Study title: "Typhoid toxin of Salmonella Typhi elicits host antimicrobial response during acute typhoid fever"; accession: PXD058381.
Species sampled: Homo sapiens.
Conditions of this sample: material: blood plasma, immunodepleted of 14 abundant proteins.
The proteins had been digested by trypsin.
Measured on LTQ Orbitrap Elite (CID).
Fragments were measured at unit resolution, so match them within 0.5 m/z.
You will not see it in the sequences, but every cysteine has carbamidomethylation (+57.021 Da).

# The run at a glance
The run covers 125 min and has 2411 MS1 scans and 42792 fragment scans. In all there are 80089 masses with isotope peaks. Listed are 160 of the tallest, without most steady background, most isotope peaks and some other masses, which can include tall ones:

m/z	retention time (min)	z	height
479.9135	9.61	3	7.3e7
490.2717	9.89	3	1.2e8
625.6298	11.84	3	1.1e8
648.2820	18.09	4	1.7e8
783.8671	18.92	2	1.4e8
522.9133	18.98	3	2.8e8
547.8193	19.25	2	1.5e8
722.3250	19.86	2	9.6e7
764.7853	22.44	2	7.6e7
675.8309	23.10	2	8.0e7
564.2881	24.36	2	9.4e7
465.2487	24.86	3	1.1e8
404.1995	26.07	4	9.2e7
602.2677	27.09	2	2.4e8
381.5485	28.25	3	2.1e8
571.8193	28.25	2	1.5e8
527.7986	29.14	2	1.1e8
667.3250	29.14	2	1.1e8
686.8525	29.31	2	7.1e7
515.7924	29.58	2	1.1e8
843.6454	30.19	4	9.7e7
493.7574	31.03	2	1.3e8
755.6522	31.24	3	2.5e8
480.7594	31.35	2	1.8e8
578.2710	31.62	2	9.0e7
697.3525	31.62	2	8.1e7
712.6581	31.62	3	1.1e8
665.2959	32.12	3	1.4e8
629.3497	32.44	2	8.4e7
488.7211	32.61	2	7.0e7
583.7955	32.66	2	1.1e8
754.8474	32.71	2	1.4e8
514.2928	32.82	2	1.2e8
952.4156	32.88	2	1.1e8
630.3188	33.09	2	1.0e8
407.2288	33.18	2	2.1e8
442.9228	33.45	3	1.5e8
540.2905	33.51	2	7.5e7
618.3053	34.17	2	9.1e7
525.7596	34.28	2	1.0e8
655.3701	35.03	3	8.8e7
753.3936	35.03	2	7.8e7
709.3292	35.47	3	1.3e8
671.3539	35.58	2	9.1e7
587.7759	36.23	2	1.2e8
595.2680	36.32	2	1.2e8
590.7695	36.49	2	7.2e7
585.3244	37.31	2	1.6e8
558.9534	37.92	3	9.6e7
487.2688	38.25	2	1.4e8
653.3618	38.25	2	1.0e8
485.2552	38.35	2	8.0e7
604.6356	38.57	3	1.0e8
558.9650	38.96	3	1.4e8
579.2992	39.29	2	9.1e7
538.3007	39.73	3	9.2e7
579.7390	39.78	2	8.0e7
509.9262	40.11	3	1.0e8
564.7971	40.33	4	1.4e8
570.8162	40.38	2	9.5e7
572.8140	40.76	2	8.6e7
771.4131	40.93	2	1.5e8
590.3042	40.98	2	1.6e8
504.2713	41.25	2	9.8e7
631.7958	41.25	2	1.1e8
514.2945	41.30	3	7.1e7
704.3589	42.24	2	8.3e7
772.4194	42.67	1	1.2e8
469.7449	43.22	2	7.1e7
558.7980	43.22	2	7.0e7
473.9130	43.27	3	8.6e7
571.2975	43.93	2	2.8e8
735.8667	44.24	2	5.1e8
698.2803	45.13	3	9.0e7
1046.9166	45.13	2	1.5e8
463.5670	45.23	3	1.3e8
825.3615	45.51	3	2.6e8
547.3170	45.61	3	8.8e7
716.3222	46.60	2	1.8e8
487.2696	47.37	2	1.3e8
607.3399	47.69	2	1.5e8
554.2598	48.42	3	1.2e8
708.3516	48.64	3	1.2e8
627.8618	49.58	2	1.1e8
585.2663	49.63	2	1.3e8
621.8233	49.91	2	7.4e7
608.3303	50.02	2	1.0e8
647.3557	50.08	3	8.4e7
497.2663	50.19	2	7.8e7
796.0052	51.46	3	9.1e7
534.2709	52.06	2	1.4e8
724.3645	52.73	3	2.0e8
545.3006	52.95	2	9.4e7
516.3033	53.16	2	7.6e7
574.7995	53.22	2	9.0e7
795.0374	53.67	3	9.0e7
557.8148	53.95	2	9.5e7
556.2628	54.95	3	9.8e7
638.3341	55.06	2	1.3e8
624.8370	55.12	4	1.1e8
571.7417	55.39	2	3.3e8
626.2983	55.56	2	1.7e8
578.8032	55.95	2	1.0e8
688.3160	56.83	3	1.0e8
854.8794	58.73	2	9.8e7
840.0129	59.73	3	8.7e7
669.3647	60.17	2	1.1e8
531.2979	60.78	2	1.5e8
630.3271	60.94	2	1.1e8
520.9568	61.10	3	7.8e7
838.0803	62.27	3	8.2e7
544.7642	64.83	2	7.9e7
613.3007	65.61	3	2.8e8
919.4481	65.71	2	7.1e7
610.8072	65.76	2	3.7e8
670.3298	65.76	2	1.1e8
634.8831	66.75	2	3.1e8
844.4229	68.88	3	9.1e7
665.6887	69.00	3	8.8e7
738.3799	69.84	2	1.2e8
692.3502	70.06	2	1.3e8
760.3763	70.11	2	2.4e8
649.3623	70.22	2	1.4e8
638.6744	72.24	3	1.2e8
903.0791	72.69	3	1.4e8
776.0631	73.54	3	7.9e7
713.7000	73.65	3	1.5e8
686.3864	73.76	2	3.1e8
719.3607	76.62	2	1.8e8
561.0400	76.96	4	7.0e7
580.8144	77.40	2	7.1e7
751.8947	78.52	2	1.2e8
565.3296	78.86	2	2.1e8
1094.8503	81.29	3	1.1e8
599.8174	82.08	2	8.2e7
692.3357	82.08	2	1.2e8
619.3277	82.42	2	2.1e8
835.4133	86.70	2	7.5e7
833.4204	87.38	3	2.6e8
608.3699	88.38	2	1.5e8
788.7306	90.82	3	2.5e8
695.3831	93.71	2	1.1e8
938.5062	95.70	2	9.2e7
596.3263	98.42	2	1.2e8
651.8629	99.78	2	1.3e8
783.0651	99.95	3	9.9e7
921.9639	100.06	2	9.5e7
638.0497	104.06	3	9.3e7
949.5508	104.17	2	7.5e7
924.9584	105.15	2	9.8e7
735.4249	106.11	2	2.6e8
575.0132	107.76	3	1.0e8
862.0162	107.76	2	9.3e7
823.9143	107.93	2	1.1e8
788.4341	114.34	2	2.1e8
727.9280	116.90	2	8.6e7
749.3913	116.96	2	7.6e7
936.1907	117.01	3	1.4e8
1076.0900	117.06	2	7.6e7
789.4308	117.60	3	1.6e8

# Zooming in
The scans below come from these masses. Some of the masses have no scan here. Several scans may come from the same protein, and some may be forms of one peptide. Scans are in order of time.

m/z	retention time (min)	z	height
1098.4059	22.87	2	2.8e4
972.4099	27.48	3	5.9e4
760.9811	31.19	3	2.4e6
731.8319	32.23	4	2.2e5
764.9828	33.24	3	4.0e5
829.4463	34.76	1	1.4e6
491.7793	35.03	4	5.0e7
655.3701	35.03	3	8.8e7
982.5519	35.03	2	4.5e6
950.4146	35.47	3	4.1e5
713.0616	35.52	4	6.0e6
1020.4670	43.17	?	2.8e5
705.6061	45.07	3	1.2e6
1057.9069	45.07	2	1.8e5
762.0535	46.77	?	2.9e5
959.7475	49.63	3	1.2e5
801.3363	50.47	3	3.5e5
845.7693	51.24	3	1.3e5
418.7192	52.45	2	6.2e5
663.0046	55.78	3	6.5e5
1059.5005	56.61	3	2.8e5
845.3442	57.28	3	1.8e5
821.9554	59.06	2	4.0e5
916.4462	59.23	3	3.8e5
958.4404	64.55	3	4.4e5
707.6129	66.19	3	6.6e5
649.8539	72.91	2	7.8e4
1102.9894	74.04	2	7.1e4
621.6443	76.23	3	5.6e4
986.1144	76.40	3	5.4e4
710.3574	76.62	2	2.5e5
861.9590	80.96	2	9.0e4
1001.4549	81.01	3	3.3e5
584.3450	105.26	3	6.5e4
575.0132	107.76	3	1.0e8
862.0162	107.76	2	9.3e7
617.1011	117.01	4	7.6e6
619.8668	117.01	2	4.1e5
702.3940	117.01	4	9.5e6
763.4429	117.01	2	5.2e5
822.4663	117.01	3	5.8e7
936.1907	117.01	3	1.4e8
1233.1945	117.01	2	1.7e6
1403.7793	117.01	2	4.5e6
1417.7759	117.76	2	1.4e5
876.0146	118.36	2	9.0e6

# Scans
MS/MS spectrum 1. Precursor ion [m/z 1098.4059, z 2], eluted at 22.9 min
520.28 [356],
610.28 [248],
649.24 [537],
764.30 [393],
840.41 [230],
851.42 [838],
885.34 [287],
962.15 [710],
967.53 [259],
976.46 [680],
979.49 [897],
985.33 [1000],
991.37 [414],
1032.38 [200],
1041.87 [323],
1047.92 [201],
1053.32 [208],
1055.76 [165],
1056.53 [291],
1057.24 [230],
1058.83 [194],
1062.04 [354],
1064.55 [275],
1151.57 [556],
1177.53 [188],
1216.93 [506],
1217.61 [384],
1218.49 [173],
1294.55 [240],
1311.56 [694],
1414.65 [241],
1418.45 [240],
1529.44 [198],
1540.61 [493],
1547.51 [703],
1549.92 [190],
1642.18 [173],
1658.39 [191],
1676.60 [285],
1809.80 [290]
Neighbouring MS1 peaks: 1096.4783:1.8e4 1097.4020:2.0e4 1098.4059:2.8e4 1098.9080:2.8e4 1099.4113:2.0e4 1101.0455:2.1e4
Explained peaks:
m/z 520.28: y4
m/z 649.24: y5
m/z 764.30: y6
m/z 851.42: y7
m/z 979.49: y8
m/z 1151.57: y10
m/z 1311.56: y11
m/z 1540.61: y13
m/z 1809.80: y16
m/z 985.33: y17^2
m/z 1041.87: y18^2
m/z 885.34: b8
m/z 1217.61: b11
m/z 1547.51: b14
m/z 1676.60: b15
m/z 1294.55: y11-17
m/z 1414.65: b13-18
m/z 1529.44: b14-18
m/z 1218.49: b11+i
Assignment: LLCN(-nh3)GDNDCGDQSDEANCR (65%); else LLCNGDN(-nh3)DCGDQSDEANCR (5%)
Protein: Complement component C8 beta chain (C8B, P07358), if the peptide is right

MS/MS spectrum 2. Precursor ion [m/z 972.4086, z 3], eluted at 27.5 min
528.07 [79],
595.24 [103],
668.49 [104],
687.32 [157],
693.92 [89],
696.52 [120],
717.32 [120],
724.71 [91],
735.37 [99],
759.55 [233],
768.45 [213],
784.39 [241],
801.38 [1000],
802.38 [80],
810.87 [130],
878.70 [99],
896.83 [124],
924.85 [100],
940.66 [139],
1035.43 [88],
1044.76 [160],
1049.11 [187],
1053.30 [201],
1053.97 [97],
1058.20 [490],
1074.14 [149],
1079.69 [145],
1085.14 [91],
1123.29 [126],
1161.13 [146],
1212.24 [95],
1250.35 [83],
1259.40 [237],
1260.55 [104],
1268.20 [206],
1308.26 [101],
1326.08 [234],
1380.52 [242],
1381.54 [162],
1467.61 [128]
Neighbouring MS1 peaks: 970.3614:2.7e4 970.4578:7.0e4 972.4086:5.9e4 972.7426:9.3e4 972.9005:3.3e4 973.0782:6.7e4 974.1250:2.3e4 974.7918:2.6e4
Explained peaks:
m/z 595.24: y5
m/z 1380.52: y13
m/z 1467.61: y14
m/z 1058.20: y21^2
m/z 687.32: b5
m/z 801.38: b6
m/z 696.52: b12^2
m/z 724.71: b13^2
m/z 768.45: b14^2
m/z 896.83: b16^2
m/z 940.66: b17^2
m/z 1053.30: b20^2
m/z 1161.13: b22^2
m/z 1268.20: b24^2
m/z 784.39: b6-17
m/z 759.55: b14-18^2
m/z 802.38: b6+i
m/z 1381.54: y13+i
Assignment: QRQCNNPPPQNGGSPCSGPASETLDCS (90%)
Protein: Complement component C8 beta chain (C8B, P07358)

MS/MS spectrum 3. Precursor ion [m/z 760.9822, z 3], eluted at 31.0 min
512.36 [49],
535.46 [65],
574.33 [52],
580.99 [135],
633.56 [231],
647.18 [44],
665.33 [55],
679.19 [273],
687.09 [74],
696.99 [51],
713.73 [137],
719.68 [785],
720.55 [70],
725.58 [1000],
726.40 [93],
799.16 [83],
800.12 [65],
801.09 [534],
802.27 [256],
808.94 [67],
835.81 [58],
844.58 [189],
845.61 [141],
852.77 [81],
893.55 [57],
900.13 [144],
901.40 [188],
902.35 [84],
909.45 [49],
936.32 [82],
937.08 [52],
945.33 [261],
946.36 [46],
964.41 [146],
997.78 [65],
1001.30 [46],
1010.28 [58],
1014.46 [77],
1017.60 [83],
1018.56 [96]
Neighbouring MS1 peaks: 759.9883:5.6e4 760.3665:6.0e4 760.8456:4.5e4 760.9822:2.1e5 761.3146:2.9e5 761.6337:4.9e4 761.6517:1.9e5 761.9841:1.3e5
Explained peaks:
m/z 687.09: y12^2
m/z 808.94: y14^2
m/z 852.77: y15^2
m/z 665.33: b6
m/z 647.18: b6-18
m/z 1017.60: y18^2 or b18^2
Assignment: SCESNSPFPVHP(ox)GTAECCTK (10%); else SCESNSP(ox)FPVHPGTAECCTK (10%); else SCESNSPFP(ox)VHPGTAECCTK (5%)
Protein: Vitamin D-binding protein (GC, P02774), if the peptide is right

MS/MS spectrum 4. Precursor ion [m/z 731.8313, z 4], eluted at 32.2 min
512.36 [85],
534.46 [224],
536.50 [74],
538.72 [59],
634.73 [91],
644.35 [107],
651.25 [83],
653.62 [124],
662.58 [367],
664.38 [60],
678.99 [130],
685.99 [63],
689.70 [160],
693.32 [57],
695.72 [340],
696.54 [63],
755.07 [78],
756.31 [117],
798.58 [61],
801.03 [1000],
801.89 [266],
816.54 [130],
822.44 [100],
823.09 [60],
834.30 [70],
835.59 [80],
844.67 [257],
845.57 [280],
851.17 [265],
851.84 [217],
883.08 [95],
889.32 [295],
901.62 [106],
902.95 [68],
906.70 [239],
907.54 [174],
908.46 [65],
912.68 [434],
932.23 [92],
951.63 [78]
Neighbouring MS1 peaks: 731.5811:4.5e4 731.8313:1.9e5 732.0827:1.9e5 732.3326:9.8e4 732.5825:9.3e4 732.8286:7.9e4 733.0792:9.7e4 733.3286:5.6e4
Explained peaks:
m/z 512.36: y9^2
m/z 678.99: y12^2
m/z 801.03: y14^2
m/z 534.46: y14^3
m/z 844.67: y15^2
m/z 901.62: y16^2
m/z 912.68: y25^3
m/z 662.58: b13^2
Assignment: TSALSAKSCESNSPFPVHPGTAECCTK at M+1 (65%); else TSALSAKSCESN(deam)SPFPVHPGTAECCTK (15%)
Protein: Vitamin D-binding protein (GC, P02774), if the peptide is right

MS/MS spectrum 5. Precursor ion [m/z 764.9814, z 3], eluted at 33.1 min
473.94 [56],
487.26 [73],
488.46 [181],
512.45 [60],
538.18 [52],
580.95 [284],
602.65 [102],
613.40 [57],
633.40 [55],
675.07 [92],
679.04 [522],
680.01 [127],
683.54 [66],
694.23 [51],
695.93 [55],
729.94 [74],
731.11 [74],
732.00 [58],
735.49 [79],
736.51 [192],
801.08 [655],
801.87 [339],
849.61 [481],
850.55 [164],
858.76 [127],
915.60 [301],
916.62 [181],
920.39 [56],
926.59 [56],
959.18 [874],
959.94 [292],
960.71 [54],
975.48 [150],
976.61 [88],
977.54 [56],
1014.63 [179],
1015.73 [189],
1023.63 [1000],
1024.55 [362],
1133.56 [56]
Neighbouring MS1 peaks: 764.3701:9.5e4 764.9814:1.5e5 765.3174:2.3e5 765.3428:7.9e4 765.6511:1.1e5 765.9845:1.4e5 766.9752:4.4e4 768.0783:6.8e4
Explained peaks:
m/z 512.45: y9^2
m/z 580.95: y10^2
m/z 679.04: y12^2
m/z 801.08: y14^2
m/z 858.76: y15^2
m/z 915.60: y16^2
m/z 959.18: y17^2
m/z 1133.56: b10
m/z 849.61: y15-18^2
m/z 920.39: b8-17
m/z 675.07: b6-18 or b12-18^2
m/z 1014.63: b18-18^2 or y18-18^2
m/z 1023.63: y18^2 or b18^2
Assignment: SCESNS(fo)PFPVHPGTAECCTK (30%); else (fo)-SCESNSPFPVHPGTAECCTK (5%)
Protein: Vitamin D-binding protein (GC, P02774), if the peptide is right

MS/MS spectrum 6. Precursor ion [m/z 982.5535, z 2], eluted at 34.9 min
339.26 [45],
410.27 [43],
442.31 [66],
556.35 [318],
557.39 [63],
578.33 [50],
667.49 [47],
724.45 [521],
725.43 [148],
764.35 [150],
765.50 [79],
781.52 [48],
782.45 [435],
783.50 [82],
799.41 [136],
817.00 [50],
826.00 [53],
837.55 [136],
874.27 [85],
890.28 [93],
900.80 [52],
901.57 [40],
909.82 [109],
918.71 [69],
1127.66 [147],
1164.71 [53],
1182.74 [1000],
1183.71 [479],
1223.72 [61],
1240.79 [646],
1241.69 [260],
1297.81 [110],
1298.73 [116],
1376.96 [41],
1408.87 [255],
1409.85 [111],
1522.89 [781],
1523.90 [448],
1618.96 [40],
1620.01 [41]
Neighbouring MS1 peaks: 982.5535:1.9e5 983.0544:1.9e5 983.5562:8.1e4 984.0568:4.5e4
Explained peaks:
m/z 556.35: y5
m/z 724.45: y7
m/z 837.55: y8
m/z 1182.74: y11
m/z 1297.81: y12
m/z 1522.89: y14
m/z 826.00: y15^2
m/z 890.28: y17^2
m/z 667.49: b7
m/z 782.45: b8
m/z 1127.66: b11
m/z 1240.79: b12
m/z 1618.96: b16
m/z 874.27: b17^2
m/z 909.82: b18^2
m/z 1164.71: y11-18
m/z 817.00: y15-18^2
m/z 764.35: b8-18
m/z 1223.72: b12-17
m/z 1408.87: b14 or y13-17
m/z 557.39: y5+i
m/z 725.43: y7+i
m/z 783.50: b8+i
m/z 1183.71: y11+i
m/z 1241.69: b12+i
m/z 1523.90: y14+i
m/z 1620.01: b16+i
Assignment: ANAGKPKDPTFIPAPIQAK (99%)
Protein: Angiotensinogen (AGT, P01019)

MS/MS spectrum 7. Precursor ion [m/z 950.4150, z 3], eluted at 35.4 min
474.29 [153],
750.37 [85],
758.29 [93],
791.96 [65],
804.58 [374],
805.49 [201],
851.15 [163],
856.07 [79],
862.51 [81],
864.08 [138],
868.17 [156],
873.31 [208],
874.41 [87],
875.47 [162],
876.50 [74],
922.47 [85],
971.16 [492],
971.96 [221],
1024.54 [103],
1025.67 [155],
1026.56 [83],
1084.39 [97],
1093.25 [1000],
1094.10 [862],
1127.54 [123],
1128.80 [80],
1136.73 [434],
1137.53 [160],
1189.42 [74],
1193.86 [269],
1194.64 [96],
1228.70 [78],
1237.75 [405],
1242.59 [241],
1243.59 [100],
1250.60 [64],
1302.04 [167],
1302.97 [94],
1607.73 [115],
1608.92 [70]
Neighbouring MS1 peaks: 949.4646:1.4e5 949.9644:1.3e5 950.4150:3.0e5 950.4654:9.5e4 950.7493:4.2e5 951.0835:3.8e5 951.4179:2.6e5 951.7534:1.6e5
Explained peaks:
m/z 474.29: y4
m/z 1607.73: y14
m/z 804.58: y14^2
m/z 873.31: y15^2
m/z 922.47: y16^2
m/z 971.16: y17^2
m/z 1093.25: y19^2
m/z 1136.73: y20^2
m/z 758.29: y20^3
m/z 1193.86: y21^2
m/z 1302.04: y23^2
m/z 868.17: y23^3
m/z 1242.59: b11
m/z 864.08: y15-18^2
m/z 1127.54: y20-18^2
m/z 1243.59: b11+i
m/z 1608.92: y14+i
Assignment: SCESNSPFPVHPGTAECCTKEGLER (90%)
Protein: Vitamin D-binding protein (GC, P02774)

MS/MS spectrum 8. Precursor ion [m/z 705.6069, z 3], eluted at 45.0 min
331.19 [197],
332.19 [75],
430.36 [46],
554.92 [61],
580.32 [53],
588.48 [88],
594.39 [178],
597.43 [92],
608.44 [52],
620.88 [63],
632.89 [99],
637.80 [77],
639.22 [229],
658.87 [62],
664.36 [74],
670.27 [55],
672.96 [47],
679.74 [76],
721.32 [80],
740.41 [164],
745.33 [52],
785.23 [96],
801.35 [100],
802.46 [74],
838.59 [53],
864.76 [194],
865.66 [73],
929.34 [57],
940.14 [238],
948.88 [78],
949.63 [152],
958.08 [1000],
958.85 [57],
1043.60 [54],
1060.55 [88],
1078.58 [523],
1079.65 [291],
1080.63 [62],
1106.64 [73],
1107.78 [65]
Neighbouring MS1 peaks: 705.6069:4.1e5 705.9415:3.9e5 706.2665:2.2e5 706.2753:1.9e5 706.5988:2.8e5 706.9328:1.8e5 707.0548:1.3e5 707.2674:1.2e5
Explained peaks:
m/z 639.22: y5
m/z 740.41: y6
m/z 1043.60: y9
m/z 785.23: y13^2
m/z 864.76: y14^2
m/z 929.34: y15^2
m/z 958.08: y16^2
m/z 594.39: b10^2
m/z 637.80: b11^2
m/z 949.63: b16^2
Assignment: SLGECCDVEDSTTCFNAK + a sodium ion in place of a proton (+21.982 Da) (site open) (90%)
Protein: Vitamin D-binding protein (GC, P02774)

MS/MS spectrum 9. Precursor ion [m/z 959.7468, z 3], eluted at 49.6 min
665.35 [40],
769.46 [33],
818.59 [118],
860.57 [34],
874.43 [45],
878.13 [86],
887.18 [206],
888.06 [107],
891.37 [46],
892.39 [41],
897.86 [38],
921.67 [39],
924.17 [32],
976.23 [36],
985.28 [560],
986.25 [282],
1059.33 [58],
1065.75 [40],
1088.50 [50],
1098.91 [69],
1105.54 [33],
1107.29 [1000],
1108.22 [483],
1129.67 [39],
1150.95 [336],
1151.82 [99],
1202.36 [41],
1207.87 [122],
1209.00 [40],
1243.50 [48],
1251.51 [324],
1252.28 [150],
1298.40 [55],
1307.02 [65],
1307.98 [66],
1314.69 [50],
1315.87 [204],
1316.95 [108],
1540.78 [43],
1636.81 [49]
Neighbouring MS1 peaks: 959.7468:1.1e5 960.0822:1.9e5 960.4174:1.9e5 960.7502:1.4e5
Explained peaks:
m/z 860.57: y7
m/z 818.59: y14^2
m/z 887.18: y15^2
m/z 985.28: y17^2
m/z 1107.29: y19^2
m/z 1150.95: y20^2
m/z 1207.87: y21^2
m/z 1251.51: y22^2
m/z 1315.87: y23^2
m/z 665.35: b6
m/z 1105.54: b10
m/z 1202.36: b21^2
m/z 878.13: y15-18^2
m/z 891.37: b8-18
m/z 1088.50: b10-17
Assignment: SCESNSPFPVHPGTAECCT(fo)KEGLER (25%); else SCESNSPFPVHPGT(fo)AECCTKEGLER (5%)
Protein: Vitamin D-binding protein (GC, P02774), if the peptide is right

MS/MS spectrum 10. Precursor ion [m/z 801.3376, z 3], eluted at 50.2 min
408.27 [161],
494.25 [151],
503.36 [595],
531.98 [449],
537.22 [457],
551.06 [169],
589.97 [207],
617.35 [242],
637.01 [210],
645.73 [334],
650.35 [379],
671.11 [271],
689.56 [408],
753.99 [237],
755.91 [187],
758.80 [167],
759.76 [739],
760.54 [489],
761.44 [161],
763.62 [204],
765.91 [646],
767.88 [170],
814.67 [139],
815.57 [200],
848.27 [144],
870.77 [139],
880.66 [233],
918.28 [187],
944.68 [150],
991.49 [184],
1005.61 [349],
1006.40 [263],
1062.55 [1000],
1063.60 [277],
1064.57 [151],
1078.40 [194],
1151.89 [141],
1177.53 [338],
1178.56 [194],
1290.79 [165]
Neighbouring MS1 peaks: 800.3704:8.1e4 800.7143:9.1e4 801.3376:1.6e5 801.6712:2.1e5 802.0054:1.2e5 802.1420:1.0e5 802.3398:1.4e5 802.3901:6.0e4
Explained peaks:
m/z 408.27: y3
m/z 650.35: y5
m/z 1005.61: y8
m/z 503.36: y8^2
m/z 1062.55: y9
m/z 531.98: y9^2
m/z 1177.53: y10
m/z 645.73: y11^2
m/z 689.56: y12^2
m/z 671.11: b12^2
m/z 1078.40: b19^2
m/z 637.01: y11-18^2
m/z 537.22: y4 or b5
m/z 1063.60: y9+i
m/z 1178.56: y10+i
Assignment: ATFGCH(ox)DGYSLDGPEEIECTK (35%)
Protein: Beta-2-glycoprotein 1 (APOH, P02749), if the peptide is right

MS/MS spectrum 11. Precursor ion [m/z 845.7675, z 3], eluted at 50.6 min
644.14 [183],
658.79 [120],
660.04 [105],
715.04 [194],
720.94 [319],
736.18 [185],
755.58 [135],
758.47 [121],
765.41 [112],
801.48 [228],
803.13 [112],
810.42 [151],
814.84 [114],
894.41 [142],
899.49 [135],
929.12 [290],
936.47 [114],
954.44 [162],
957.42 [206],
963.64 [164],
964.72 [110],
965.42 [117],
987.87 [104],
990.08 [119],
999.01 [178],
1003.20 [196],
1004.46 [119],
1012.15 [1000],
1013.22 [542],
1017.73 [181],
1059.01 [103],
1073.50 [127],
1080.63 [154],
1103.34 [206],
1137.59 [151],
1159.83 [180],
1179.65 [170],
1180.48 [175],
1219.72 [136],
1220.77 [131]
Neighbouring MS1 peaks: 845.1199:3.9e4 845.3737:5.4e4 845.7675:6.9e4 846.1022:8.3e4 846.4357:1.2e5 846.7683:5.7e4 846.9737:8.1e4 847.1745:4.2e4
Explained peaks:
m/z 936.47: y8
m/z 1179.65: y10
m/z 658.79: y11^2
m/z 963.64: y16^2
m/z 1012.15: y17^2
m/z 1080.63: y18^2
m/z 720.94: y18^3
m/z 1219.72: b10
m/z 736.18: b12^2
m/z 1103.34: b18^2
m/z 1159.83: b19^2
m/z 894.41: b7 or b15^2
m/z 1220.77: b10+i
Assignment: VYIHPFHLVIHNESTCEQLAK (99%)
Protein: Angiotensinogen (AGT, P01019)

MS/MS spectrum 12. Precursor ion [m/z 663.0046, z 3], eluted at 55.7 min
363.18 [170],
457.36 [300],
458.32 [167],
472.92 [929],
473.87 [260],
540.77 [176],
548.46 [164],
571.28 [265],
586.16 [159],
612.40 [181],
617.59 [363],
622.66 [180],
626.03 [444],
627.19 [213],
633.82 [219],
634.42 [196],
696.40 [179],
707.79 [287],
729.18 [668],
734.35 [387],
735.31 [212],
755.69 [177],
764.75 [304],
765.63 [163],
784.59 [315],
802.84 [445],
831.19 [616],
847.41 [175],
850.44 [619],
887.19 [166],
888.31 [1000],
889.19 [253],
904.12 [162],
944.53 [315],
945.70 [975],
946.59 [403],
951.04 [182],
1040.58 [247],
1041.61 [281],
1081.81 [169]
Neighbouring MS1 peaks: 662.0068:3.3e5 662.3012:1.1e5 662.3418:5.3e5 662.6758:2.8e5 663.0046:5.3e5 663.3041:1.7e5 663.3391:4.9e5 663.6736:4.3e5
Explained peaks:
m/z 586.16: y4
m/z 784.59: y6
m/z 540.77: y9^2
m/z 622.66: y10^2
m/z 729.18: y12^2
m/z 802.84: y13^2
m/z 831.19: y14^2
m/z 888.31: y15^2
m/z 945.70: y16^2
m/z 612.40: b6-18
Assignment: PDNGFVNYPAKPTLYYK (99%)
Protein: Beta-2-glycoprotein 1 (APOH, P02749)

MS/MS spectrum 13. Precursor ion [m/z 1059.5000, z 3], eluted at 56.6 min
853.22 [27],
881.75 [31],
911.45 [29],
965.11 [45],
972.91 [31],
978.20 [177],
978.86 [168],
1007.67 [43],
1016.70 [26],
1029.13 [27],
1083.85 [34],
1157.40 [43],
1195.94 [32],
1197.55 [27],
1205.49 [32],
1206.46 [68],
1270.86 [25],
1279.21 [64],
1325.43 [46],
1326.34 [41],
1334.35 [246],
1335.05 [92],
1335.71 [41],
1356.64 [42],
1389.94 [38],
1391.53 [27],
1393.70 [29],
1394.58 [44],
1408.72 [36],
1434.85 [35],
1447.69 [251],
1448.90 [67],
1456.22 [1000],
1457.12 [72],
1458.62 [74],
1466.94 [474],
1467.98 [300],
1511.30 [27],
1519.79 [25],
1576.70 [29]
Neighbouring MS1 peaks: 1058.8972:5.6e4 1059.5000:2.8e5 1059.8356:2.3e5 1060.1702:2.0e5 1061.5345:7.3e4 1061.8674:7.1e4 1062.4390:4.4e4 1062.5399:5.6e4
Explained peaks:
m/z 1205.49: y20^2
m/z 1279.21: y21^2
m/z 1456.22: y24^2
m/z 1356.64: b11
m/z 1466.94: b24^2
m/z 978.86: b24^3
m/z 1335.05: y22-18^2 or y22-17^2
Assignment: HQPQEFPTYVEPTN(deam)DEICEAFRKDPK (20%); else HQPQEFPTYVEPTNDEICEAFR(cit)KDPK (10%)
Protein: Vitamin D-binding protein (GC, P02774), if the peptide is right

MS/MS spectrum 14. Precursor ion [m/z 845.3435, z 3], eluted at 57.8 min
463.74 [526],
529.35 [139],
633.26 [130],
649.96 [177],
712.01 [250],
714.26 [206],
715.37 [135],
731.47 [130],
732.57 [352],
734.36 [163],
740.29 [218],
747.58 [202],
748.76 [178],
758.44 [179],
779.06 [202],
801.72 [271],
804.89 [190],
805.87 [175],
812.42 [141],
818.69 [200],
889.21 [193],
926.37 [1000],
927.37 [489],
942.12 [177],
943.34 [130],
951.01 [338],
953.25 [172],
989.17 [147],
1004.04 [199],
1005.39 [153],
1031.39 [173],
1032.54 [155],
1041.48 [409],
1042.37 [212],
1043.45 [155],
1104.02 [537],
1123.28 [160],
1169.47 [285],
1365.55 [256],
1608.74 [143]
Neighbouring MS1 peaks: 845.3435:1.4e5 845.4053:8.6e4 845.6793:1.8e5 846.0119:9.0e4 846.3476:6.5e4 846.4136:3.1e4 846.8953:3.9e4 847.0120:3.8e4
Explained peaks: none
Assignment: unassigned

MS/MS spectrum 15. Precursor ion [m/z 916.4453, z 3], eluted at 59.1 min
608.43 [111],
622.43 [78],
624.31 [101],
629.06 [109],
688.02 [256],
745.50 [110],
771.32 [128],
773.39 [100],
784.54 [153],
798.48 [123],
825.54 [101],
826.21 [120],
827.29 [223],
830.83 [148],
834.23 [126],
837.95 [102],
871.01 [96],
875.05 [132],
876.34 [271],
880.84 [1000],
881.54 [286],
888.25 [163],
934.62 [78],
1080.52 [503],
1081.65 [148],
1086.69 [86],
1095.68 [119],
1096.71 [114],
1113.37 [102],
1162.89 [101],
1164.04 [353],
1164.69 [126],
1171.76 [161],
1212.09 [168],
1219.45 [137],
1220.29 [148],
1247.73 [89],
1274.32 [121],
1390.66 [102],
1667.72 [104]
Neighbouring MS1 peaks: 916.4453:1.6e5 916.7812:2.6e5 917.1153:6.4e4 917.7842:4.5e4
Explained peaks:
m/z 784.54: y6
m/z 1080.52: y9
m/z 622.43: y10^2
m/z 830.83: y14^2
m/z 888.25: y15^2
m/z 1164.04: y20^2
m/z 1390.66: b12
m/z 1667.72: b14
m/z 834.23: b14^2
m/z 1219.45: b21^2
m/z 825.54: b14-18^2 or y21^3
Assignment: CP(ox)FPSRPDNGFVNYPAKPTLYYK (25%); else CPFPSRP(ox)DNGFVNYPAKPTLYYK (10%)
Protein: Beta-2-glycoprotein 1 (APOH, P02749), if the peptide is right

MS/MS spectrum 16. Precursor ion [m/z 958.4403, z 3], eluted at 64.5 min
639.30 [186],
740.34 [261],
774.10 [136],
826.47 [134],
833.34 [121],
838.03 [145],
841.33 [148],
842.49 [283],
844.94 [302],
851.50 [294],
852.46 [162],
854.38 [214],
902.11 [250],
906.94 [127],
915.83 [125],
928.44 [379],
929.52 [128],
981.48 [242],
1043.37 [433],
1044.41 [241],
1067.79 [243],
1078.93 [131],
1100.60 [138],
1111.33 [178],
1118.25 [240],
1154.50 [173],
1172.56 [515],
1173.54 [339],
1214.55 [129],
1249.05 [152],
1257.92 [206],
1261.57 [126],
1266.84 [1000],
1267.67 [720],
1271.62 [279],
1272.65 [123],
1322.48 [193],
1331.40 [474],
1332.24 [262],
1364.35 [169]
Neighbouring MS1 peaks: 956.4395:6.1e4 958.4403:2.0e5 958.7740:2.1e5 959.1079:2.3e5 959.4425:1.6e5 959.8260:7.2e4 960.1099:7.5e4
Against scan 8, this peptide measures about 758.50 Da heavier. Shared peaks include that scan's y5, y6 and y9.
Explained peaks:
m/z 639.30: y5
m/z 740.34: y6
m/z 841.33: y7
m/z 928.44: y8
m/z 1043.37: y9
m/z 1172.56: y10
m/z 1271.62: y11
m/z 774.10: y13^2
m/z 1266.84: y22^2
m/z 1331.40: y23^2
m/z 981.48: b9
m/z 915.83: b16^2
m/z 1067.79: b19^2
m/z 1118.25: b20^2
m/z 1364.35: b24^2
m/z 1154.50: y10-18
m/z 842.49: b15-18^2
m/z 906.94: b16-18^2
m/z 844.94: y22^3 or y14-18^2
m/z 851.50: b15^2 or b8-17
m/z 929.52: y8+i
m/z 1044.41: y9+i
m/z 1173.54: y10+i
m/z 1272.65: y11+i
Assignment: VLEPTLKSLGECCDVEDSTTCFNAK (99%)
Protein: Vitamin D-binding protein (GC, P02774)

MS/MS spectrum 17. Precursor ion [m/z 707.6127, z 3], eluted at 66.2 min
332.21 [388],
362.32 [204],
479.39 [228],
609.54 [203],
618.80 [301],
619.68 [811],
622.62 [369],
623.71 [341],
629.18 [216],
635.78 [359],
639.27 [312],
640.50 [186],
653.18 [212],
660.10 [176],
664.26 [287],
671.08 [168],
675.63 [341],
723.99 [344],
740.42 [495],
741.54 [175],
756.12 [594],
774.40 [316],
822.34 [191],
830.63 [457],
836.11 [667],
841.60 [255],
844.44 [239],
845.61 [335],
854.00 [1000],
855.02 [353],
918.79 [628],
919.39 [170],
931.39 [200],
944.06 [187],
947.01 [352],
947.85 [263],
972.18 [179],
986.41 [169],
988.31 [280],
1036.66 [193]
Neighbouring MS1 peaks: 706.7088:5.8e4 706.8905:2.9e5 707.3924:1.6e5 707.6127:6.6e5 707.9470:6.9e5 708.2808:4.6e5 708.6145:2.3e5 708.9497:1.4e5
Explained peaks:
m/z 332.21: y3
m/z 479.39: y4
m/z 639.27: y5
m/z 740.42: y6
m/z 841.60: y7
m/z 854.00: y14^2
m/z 918.79: y15^2
m/z 947.01: y16^2
m/z 988.31: b17^2
m/z 931.39: b8-18
m/z 741.54: y6+i
Assignment: (fo)-SLGECCDVEDSTTCFNAK (50%); else S(fo)LGECCDVEDSTTCFNAK (25%)
Protein: Vitamin D-binding protein (GC, P02774), if the peptide is right

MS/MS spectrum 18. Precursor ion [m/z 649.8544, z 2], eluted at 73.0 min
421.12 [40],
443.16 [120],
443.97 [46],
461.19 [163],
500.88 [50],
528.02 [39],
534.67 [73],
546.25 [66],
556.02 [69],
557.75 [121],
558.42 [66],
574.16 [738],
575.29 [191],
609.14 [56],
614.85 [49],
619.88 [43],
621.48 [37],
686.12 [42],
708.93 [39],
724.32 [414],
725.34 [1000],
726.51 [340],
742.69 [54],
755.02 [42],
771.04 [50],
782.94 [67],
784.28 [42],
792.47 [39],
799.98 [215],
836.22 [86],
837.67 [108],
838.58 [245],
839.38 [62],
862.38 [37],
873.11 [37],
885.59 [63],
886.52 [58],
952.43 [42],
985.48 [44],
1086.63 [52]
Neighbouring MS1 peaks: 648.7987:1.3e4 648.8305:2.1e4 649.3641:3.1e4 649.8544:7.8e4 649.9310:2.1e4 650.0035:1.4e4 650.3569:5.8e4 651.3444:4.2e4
Explained peaks:
m/z 725.34: y7
m/z 838.58: y8
m/z 985.48: y9
m/z 1086.63: y10
m/z 461.19: b4
m/z 574.16: b5
m/z 952.43: b9
m/z 724.32: b7-18
m/z 546.25: a5
m/z 443.16: b4-18 or y4-17
m/z 575.29: b5+i
m/z 726.51: y7+i
Assignment: DPTFIPAPIQ(deam)AK (95%)
Protein: Angiotensinogen (AGT, P01019)

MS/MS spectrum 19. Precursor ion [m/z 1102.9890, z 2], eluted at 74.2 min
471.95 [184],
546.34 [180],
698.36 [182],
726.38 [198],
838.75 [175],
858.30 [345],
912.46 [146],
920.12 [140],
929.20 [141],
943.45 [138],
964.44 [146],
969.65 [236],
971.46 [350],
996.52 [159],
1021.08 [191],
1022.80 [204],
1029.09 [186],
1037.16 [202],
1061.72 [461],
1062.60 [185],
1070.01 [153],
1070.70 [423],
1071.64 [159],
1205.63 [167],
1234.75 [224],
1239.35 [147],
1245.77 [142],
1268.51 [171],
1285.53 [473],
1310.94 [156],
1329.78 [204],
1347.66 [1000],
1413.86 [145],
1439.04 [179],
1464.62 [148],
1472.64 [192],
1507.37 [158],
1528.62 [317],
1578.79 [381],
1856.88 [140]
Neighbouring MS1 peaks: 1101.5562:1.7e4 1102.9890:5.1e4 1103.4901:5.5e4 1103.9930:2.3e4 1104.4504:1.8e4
Explained peaks:
m/z 698.36: y6
m/z 858.30: y7
m/z 971.46: y8
m/z 1285.53: y11
m/z 1528.62: y13
m/z 1234.75: b11
m/z 1347.66: b12
m/z 1578.79: b14
m/z 1856.88: b16
m/z 929.20: b16^2
m/z 1037.16: b18^2
m/z 1268.51: y11-17
m/z 546.34: b5-18
m/z 1329.78: b12-18
Assignment: ELSSFIDKGQELCADYSEN (99%)
Protein: Vitamin D-binding protein (GC, P02774)

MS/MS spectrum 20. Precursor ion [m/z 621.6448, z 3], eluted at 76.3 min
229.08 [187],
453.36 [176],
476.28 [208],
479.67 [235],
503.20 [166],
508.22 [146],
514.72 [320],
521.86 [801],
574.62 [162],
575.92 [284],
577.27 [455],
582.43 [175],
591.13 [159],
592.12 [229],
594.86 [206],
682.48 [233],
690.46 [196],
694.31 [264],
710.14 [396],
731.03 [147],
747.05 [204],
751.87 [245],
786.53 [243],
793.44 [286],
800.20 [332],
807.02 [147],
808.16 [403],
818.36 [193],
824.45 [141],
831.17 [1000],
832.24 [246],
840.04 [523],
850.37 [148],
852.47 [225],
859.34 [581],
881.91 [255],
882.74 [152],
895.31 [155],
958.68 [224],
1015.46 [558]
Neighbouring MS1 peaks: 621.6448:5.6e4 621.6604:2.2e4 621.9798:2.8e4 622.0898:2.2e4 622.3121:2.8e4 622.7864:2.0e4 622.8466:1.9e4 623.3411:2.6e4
Explained peaks:
m/z 476.28: y4
m/z 577.27: y5
m/z 690.46: y6
m/z 818.36: y7
m/z 453.36: y8^2
m/z 503.20: y9^2
m/z 747.05: y13^2
m/z 840.04: y15^2
m/z 479.67: b9^2
m/z 694.31: b13^2
m/z 793.44: b15-18^2
m/z 859.34: b8 or b16^2
Assignment: AIGEMDNQVSQLTSELK (99%)
Protein: Collectin-11 (COLEC11, Q9BWP8)

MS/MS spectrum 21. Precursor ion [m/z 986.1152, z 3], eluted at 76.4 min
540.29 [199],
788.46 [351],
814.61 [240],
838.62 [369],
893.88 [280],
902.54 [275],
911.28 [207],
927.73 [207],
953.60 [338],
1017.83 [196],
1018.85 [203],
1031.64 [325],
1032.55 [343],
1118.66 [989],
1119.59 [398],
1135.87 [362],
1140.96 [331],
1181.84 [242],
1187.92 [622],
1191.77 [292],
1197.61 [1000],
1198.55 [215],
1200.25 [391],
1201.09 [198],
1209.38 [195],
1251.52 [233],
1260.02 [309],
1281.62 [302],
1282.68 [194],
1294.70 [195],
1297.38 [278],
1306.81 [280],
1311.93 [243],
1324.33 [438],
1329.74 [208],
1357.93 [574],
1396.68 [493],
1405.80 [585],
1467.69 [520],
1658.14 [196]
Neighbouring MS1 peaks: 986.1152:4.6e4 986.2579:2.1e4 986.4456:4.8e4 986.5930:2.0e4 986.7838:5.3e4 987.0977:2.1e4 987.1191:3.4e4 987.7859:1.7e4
Explained peaks:
m/z 540.29: y4
m/z 788.46: y6
m/z 1031.64: y8
m/z 1118.66: y9
m/z 1281.62: y10
m/z 1396.68: y11
m/z 1467.69: y12
m/z 814.61: y13^2
m/z 1140.96: y19^2
m/z 1357.93: y23^2
m/z 1329.74: b12
m/z 838.62: b15^2
m/z 1135.87: b20^2
m/z 1209.38: b21^2
m/z 1260.02: b22^2
m/z 1324.33: b23^2
m/z 1405.80: b24^2
m/z 911.28: b16-18^2
m/z 1200.25: b21-18^2
m/z 902.54: y7 or b8
m/z 1119.59: y9+i
m/z 1282.68: y10+i
Assignment: ELSSFID(-h2o)KGQELCADYSENTFTEYK (35%); else ELSSFIDKGQE(-h2o)LCADYSENTFTEYK (30%); else ELS(-h2o)SFIDKGQELCADYSENTFTEYK (10%); else ELSS(-h2o)FIDKGQELCADYSENTFTEYK (10%)
Protein: Vitamin D-binding protein (GC, P02774), if the peptide is right

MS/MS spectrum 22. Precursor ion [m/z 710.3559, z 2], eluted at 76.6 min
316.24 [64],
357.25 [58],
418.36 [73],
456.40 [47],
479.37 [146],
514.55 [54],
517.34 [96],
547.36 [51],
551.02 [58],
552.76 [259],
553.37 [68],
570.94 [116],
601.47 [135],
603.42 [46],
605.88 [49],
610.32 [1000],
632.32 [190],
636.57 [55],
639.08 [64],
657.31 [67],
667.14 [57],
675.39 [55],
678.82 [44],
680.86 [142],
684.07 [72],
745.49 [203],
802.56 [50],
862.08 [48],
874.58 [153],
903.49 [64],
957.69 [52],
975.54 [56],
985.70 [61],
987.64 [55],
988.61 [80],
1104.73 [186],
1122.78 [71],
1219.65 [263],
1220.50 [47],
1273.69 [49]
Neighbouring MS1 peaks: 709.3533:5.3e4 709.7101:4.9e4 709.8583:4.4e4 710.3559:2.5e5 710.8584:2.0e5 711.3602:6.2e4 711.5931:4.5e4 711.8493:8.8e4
Explained peaks: none
Assignment: unidentified

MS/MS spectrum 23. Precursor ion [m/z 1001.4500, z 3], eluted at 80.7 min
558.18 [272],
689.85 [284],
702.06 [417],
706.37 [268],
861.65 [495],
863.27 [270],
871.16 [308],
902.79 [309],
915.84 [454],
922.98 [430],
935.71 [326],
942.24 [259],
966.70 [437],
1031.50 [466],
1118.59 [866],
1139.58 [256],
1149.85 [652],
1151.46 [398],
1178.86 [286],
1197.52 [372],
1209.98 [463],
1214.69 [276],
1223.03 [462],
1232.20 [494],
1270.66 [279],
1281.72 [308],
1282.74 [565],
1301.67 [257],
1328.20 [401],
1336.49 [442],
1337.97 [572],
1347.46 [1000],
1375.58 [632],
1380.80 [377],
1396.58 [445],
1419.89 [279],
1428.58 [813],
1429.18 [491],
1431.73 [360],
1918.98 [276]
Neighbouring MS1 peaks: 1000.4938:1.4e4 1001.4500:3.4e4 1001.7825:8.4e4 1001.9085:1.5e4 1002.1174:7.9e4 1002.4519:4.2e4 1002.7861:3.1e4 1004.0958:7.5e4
Explained peaks:
m/z 1031.50: y8
m/z 1118.59: y9
m/z 1281.72: y10
m/z 1396.58: y11
m/z 871.16: y14^2
m/z 935.71: y15^2
m/z 1149.85: y19^2
m/z 1380.80: y23^2
m/z 1375.58: b12
m/z 861.65: b15^2
m/z 1232.20: b21^2
m/z 1282.74: b22^2
m/z 1347.46: b23^2
m/z 1428.58: b24^2
m/z 689.85: y11-18^2
m/z 1270.66: y21-18^2
m/z 1419.89: b24-18^2
Assignment: ELS(fo)SFIDKGQELCADYSENTFTEYK (30%); else ELSS(fo)FIDKGQELCADYSENTFTEYK (30%); else (fo)-ELSSFIDKGQELCADYSENTFTEYK (15%); else ELSSFIDK(fo)GQELCADYSENTFTEYK (15%)
Protein: Vitamin D-binding protein (GC, P02774)

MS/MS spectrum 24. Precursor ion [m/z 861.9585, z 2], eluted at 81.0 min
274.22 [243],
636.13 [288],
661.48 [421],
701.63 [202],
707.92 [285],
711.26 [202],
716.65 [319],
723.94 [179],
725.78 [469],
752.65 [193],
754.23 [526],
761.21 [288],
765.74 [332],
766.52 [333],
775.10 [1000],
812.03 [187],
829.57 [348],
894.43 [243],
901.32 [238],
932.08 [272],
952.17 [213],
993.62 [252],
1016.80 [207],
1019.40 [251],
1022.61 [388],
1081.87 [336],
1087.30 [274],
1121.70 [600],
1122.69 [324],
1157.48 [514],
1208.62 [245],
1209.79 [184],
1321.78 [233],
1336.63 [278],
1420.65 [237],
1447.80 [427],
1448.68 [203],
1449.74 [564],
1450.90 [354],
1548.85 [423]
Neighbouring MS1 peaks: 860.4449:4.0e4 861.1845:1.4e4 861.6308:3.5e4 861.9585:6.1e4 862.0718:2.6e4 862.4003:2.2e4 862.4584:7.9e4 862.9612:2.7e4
Explained peaks: none
Assignment: no reliable match

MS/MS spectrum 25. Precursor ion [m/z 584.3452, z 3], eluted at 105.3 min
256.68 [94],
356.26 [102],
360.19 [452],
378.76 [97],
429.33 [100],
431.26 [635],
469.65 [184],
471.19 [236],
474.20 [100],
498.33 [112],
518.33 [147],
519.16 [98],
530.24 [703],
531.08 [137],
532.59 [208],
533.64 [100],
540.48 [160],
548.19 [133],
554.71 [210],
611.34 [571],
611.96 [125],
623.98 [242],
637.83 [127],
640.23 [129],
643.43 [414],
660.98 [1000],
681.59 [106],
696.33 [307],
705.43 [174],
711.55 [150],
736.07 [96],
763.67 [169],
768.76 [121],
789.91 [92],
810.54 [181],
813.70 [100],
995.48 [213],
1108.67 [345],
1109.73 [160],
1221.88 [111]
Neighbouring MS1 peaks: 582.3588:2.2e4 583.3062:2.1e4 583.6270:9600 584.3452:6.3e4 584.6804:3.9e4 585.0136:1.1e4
Explained peaks:
m/z 360.19: y3
m/z 431.26: y4
m/z 530.24: y5
m/z 643.43: y6
m/z 378.76: y7^2
m/z 471.19: y9^2
m/z 711.55: b7
m/z 356.26: b7^2
m/z 810.54: b8
m/z 469.65: b9^2
m/z 995.48: b10
m/z 498.33: b10^2
m/z 1108.67: b11
m/z 554.71: b11^2
m/z 1221.88: b12
m/z 611.34: b12^2
m/z 660.98: b13^2
m/z 696.33: b14^2
m/z 256.68: b5^2 or y5-18^2
m/z 531.08: y5+i
m/z 1109.73: b11+i
Assignment: (fo)-VLSALQAVQGLLVAQGR (80%); else VLS(fo)ALQAVQGLLVAQGR (5%)
Protein: Angiotensinogen (AGT, P01019)

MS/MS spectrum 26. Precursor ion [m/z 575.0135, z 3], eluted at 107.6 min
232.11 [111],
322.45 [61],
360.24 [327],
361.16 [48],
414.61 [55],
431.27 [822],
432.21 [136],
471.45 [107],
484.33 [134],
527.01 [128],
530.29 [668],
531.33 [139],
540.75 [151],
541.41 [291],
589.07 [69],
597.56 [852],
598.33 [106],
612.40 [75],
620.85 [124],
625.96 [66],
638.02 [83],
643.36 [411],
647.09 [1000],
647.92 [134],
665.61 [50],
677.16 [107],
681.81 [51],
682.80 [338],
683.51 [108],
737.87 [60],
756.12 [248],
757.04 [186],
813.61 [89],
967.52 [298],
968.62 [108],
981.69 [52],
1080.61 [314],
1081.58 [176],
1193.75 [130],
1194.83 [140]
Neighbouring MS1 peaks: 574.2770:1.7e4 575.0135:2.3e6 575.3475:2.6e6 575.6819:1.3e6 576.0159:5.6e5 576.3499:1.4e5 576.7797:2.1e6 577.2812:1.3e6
Explained peaks:
m/z 232.11: y2
m/z 360.24: y3
m/z 431.27: y4
m/z 530.29: y5
m/z 643.36: y6
m/z 322.45: y6^2
m/z 813.61: y8
m/z 471.45: y9^2
m/z 620.85: y12^2
m/z 677.16: y13^2
m/z 756.12: y15^2
m/z 484.33: b5
m/z 612.40: b6
m/z 683.51: b7
m/z 967.52: b10
m/z 1080.61: b11
m/z 540.75: b11^2
m/z 1193.75: b12
m/z 597.56: b12^2
m/z 647.09: b13^2
m/z 682.80: b14^2
m/z 638.02: b13-18^2
m/z 361.16: y3+i
m/z 432.21: y4+i
m/z 531.33: y5+i
m/z 968.62: b10+i
m/z 1081.58: b11+i
Assignment: VLSALQAVQGLLVAQGR (99%)
Protein: Angiotensinogen (AGT, P01019)

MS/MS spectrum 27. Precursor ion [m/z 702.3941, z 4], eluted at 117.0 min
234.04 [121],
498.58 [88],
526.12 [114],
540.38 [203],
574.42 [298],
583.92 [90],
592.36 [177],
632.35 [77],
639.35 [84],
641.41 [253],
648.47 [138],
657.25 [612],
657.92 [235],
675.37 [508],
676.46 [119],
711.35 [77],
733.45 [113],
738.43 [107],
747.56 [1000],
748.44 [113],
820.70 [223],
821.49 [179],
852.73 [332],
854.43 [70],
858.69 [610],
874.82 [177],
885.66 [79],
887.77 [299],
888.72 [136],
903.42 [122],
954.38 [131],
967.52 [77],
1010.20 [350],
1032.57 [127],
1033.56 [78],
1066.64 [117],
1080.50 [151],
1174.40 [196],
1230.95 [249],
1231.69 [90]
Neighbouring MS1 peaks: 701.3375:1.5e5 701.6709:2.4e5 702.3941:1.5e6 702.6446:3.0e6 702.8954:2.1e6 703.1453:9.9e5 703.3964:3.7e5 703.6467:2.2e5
Explained peaks:
m/z 234.04: y2
m/z 574.42: y5
m/z 675.37: y6
m/z 903.42: y8
m/z 1032.57: y9
m/z 874.82: y24^3
m/z 540.38: b5
m/z 738.43: b7
m/z 583.92: b11^2
m/z 641.41: b12^2
m/z 747.56: b14^2
m/z 852.73: b16^2
m/z 1010.20: b19^2
m/z 1066.64: b20^2
m/z 1174.40: b22^2
m/z 1230.95: b23^2
m/z 632.35: b12-18^2
m/z 657.25: y12^2 or y6-18
m/z 676.46: y6+i
m/z 1033.56: y9+i
Assignment: LAQKVPTADLEDVLPLAEDITNILSK (99%)
Protein: Vitamin D-binding protein (GC, P02774)

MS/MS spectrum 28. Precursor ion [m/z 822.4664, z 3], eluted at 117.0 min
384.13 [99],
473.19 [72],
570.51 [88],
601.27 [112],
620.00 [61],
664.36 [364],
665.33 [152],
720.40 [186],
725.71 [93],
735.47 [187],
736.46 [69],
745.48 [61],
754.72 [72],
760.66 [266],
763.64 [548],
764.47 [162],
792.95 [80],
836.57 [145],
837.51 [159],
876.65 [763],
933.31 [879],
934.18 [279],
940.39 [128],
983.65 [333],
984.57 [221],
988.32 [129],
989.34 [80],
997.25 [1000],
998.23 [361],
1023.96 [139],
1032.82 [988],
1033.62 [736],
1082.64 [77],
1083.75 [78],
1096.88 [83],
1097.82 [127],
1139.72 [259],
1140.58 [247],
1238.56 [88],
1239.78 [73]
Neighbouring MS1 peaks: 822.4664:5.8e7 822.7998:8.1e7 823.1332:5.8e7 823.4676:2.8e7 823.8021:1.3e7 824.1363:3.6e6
Explained peaks:
m/z 664.36: y6
m/z 735.47: y7
m/z 836.57: y8
m/z 983.65: y9
m/z 1082.64: y10
m/z 1139.72: y11
m/z 570.51: y11^2
m/z 1238.56: y12
m/z 620.00: y12^2
m/z 720.40: y14^2
m/z 763.64: y15^2
m/z 876.65: y17^2
m/z 933.31: y18^2
m/z 997.25: y19^2
m/z 1032.82: y20^2
m/z 1096.88: y21^2
m/z 760.66: y22^3
m/z 473.19: b5
m/z 601.27: b6
m/z 940.39: b9
m/z 988.32: y19-18^2
m/z 792.95: y23-18^3
m/z 384.13: b4-18
m/z 665.33: y6+i
m/z 736.46: y7+i
m/z 984.57: y9+i
Assignment: ADSQAQLLLSTVVGVFTAPGLHLK (99%)
Protein: Angiotensinogen (AGT, P01019)

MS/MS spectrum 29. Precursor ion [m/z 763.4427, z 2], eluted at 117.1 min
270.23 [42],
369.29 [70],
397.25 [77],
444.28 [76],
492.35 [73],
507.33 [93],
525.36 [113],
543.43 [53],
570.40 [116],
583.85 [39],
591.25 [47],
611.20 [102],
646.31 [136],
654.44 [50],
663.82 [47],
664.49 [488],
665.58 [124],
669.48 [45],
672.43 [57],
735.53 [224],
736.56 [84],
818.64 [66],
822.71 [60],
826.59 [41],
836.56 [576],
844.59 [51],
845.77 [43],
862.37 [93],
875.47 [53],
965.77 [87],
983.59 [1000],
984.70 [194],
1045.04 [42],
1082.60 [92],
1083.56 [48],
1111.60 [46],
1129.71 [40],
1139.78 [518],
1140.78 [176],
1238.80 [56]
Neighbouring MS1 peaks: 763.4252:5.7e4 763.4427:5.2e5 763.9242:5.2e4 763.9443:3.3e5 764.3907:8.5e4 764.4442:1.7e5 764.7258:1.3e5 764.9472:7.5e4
Compared with scan 28, this peptide measures about 939.51 Da lighter. The two peak together, so the shorter may have broken off the longer in the ion source. Recurring here: that scan's y6, y7, y8, y9, y10, y11, y11^2 and y12.
Explained peaks:
m/z 397.25: y3
m/z 664.49: y6
m/z 735.53: y7
m/z 836.56: y8
m/z 983.59: y9
m/z 1082.60: y10
m/z 1139.78: y11
m/z 570.40: y11^2
m/z 1238.80: y12
m/z 669.48: y13^2
m/z 444.28: b5
m/z 543.43: b6
m/z 862.37: b9
m/z 1129.71: b12
m/z 646.31: y6-18
m/z 818.64: y8-18
m/z 611.20: y12-18^2
m/z 270.23: b3-18
m/z 369.29: b4-18
m/z 525.36: b6-18
m/z 672.43: b7-18
m/z 844.59: b9-18
m/z 1111.60: b12-18
m/z 665.58: y6+i
m/z 736.56: y7+i
m/z 984.70: y9+i
m/z 1083.56: y10+i
m/z 1140.78: y11+i
Assignment: STVVGVFTAPGLHLK (99%)
Protein: Angiotensinogen (AGT, P01019)

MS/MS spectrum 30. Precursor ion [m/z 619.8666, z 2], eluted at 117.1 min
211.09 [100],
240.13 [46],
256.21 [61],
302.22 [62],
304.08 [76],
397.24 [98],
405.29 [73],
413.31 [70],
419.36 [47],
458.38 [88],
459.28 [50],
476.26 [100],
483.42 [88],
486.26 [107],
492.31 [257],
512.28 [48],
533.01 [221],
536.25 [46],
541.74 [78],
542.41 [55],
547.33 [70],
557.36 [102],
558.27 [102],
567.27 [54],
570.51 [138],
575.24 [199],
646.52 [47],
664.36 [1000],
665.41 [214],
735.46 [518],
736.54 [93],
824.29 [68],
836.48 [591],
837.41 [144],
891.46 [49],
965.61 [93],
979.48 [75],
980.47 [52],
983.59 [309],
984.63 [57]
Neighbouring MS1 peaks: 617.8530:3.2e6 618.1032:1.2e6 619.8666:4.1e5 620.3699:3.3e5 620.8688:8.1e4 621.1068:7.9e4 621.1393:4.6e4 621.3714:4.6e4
Relative to scan 29, this peptide measures about 287.15 Da lighter. The two peak together, so the shorter may have broken off the longer in the ion source. Recurring here: scan 29's y3, y6, y7, y8, y9 and y11^2. Shifted by that mass: scan 29's b6 to 256.21 (b3 here), b9 to 575.24 (b6 here).
Explained peaks:
m/z 397.24: y3
m/z 567.27: y5
m/z 664.36: y6
m/z 735.46: y7
m/z 836.48: y8
m/z 983.59: y9
m/z 541.74: y10^2
m/z 570.51: y11^2
m/z 256.21: b3
m/z 575.24: b6
m/z 979.48: b10
m/z 965.61: y9-18
m/z 483.42: y9-18^2
m/z 533.01: y10-18^2
m/z 486.26: b5-18
m/z 557.36: b6-18
m/z 476.26: a5
m/z 547.33: a6
m/z 492.31: y4-18 or y9^2
m/z 665.41: y6+i
m/z 736.54: y7+i
m/z 837.41: y8+i
m/z 980.47: b10+i
m/z 984.63: y9+i
Assignment: VGVFTAPGLHLK (99%)
Protein: Angiotensinogen (AGT, P01019)

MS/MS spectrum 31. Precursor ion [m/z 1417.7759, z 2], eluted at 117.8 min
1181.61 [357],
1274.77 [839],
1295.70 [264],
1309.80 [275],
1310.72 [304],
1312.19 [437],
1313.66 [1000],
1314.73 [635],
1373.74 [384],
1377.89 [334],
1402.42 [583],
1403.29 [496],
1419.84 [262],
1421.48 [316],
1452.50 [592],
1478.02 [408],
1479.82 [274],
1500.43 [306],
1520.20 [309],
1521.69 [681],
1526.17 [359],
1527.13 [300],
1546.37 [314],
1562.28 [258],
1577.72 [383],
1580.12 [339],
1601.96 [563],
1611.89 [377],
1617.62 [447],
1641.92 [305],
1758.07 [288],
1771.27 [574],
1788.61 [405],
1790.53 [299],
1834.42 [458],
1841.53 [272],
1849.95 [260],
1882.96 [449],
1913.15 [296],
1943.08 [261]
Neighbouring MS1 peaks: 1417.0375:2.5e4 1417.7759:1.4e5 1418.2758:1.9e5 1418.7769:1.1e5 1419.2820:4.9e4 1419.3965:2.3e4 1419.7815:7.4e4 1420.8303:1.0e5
Explained peaks:
m/z 1313.66: y12
m/z 1882.96: y17
m/z 1309.80: b12
m/z 1521.69: b14
m/z 1295.70: y12-18
m/z 1314.73: y12+i
Assignment: (fo)-LAQKVPTADLEDVLPLAEDITNILSK (30%)
Protein: Vitamin D-binding protein (GC, P02774), if the peptide is right

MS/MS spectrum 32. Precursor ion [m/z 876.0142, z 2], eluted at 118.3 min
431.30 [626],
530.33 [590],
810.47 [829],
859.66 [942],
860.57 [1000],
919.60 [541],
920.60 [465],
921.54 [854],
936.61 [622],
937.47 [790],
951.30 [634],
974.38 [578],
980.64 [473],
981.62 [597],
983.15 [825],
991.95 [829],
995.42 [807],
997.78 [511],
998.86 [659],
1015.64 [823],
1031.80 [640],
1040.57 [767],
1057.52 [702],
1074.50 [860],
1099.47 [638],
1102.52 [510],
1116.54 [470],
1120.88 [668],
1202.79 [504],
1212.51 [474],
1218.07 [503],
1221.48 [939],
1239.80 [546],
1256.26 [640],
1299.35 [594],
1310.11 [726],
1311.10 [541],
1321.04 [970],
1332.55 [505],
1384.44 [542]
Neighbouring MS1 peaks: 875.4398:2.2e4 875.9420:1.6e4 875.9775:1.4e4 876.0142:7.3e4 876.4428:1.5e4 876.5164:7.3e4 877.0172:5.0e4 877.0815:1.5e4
Explained peaks:
m/z 431.30: y4
m/z 530.33: y5
m/z 1040.57: y10
m/z 1239.80: y12
m/z 810.47: b8
m/z 995.42: b10
Assignment: (fo)-VLSALQAVQGLLVAQGR (40%)
Protein: Angiotensinogen (AGT, P01019), if the peptide is right

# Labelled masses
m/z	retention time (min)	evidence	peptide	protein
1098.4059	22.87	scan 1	LLCN(-nh3)GDNDCGDQSDEANCR (uncertain)	C8B, if the peptide is right
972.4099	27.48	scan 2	QRQCNNPPPQNGGSPCSGPASETLDCS	C8B
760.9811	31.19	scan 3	SCESNSPFPVHP(ox)GTAECCTK (only a guess)	GC, if the peptide is right
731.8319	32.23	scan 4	TSALSAKSCESNSPFPVHPGTAECCTK at M+1 (uncertain)	GC, if the peptide is right
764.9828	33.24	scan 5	SCESNS(fo)PFPVHPGTAECCTK (only a guess)	GC, if the peptide is right
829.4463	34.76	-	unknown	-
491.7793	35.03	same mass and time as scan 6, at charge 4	ANAGKPKDPTFIPAPIQAK	AGT
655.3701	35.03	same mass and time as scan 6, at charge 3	ANAGKPKDPTFIPAPIQAK	AGT
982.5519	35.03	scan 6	ANAGKPKDPTFIPAPIQAK	AGT
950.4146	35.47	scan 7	SCESNSPFPVHPGTAECCTKEGLER	GC
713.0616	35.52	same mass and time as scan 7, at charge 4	SCESNSPFPVHPGTAECCTKEGLER	GC
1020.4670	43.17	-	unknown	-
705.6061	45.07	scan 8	SLGECCDVEDSTTCFNAK, carrying a sodium ion in place of a proton (+21.982 Da) at an undetermined site	GC
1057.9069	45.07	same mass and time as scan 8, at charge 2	SLGECCDVEDSTTCFNAK, carrying a sodium ion in place of a proton (+21.982 Da) at an undetermined site	GC
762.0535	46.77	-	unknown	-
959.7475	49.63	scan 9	SCESNSPFPVHPGTAECCT(fo)KEGLER (only a guess)	GC, if the peptide is right
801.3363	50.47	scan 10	ATFGCH(ox)DGYSLDGPEEIECTK (only a guess)	APOH, if the peptide is right
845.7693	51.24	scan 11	VYIHPFHLVIHNESTCEQLAK	AGT
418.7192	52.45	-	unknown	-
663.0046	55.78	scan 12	PDNGFVNYPAKPTLYYK	APOH
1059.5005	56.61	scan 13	HQPQEFPTYVEPTN(deam)DEICEAFRKDPK (only a guess)	GC, if the peptide is right
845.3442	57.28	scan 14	unknown	-
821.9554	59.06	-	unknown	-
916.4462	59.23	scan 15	CP(ox)FPSRPDNGFVNYPAKPTLYYK (only a guess)	APOH, if the peptide is right
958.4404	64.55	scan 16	VLEPTLKSLGECCDVEDSTTCFNAK	GC
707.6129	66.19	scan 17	(fo)-SLGECCDVEDSTTCFNAK (only a guess)	GC, if the peptide is right
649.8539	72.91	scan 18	DPTFIPAPIQ(deam)AK	AGT
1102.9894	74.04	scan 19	ELSSFIDKGQELCADYSEN	GC
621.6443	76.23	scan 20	AIGEMDNQVSQLTSELK	COLEC11
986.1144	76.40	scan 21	ELSSFID(-h2o)KGQELCADYSENTFTEYK (only a guess)	GC, if the peptide is right
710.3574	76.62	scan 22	unknown	-
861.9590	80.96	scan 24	unknown	-
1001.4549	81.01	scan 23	ELS(fo)SFIDKGQELCADYSENTFTEYK (site uncertain)	GC
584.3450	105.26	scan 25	(fo)-VLSALQAVQGLLVAQGR (site uncertain)	AGT
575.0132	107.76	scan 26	VLSALQAVQGLLVAQGR	AGT
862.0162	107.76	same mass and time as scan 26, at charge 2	VLSALQAVQGLLVAQGR	AGT
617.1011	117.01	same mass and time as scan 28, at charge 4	ADSQAQLLLSTVVGVFTAPGLHLK	AGT
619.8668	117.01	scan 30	VGVFTAPGLHLK	AGT
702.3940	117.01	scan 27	LAQKVPTADLEDVLPLAEDITNILSK	GC
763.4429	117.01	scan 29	STVVGVFTAPGLHLK	AGT
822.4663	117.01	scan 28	ADSQAQLLLSTVVGVFTAPGLHLK	AGT
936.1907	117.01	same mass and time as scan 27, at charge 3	LAQKVPTADLEDVLPLAEDITNILSK	GC
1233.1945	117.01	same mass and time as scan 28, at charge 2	ADSQAQLLLSTVVGVFTAPGLHLK	AGT
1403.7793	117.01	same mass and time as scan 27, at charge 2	LAQKVPTADLEDVLPLAEDITNILSK	GC
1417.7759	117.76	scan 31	(fo)-LAQKVPTADLEDVLPLAEDITNILSK (only a guess)	GC, if the peptide is right
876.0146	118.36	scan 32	(fo)-VLSALQAVQGLLVAQGR (only a guess)	AGT, if the peptide is right

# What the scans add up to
- Scans 6, 11, 18, 25, 26, 28, 29 and 30: 7 peptides of Angiotensinogen (AGT, P01019). These scans cover residues 27-66 and 171-211 of its 476 residues. Scan 32 may belong here too.
- Scans 7, 8, 16, 19, 23 and 27: 6 peptides of Vitamin D-binding protein (GC, P02774). These scans cover residues 95-119, 239-264, 364-388 and 395-419 of its 474 residues. Scans 3, 4, 5, 9, 13, 17, 21 and 31 may belong here too.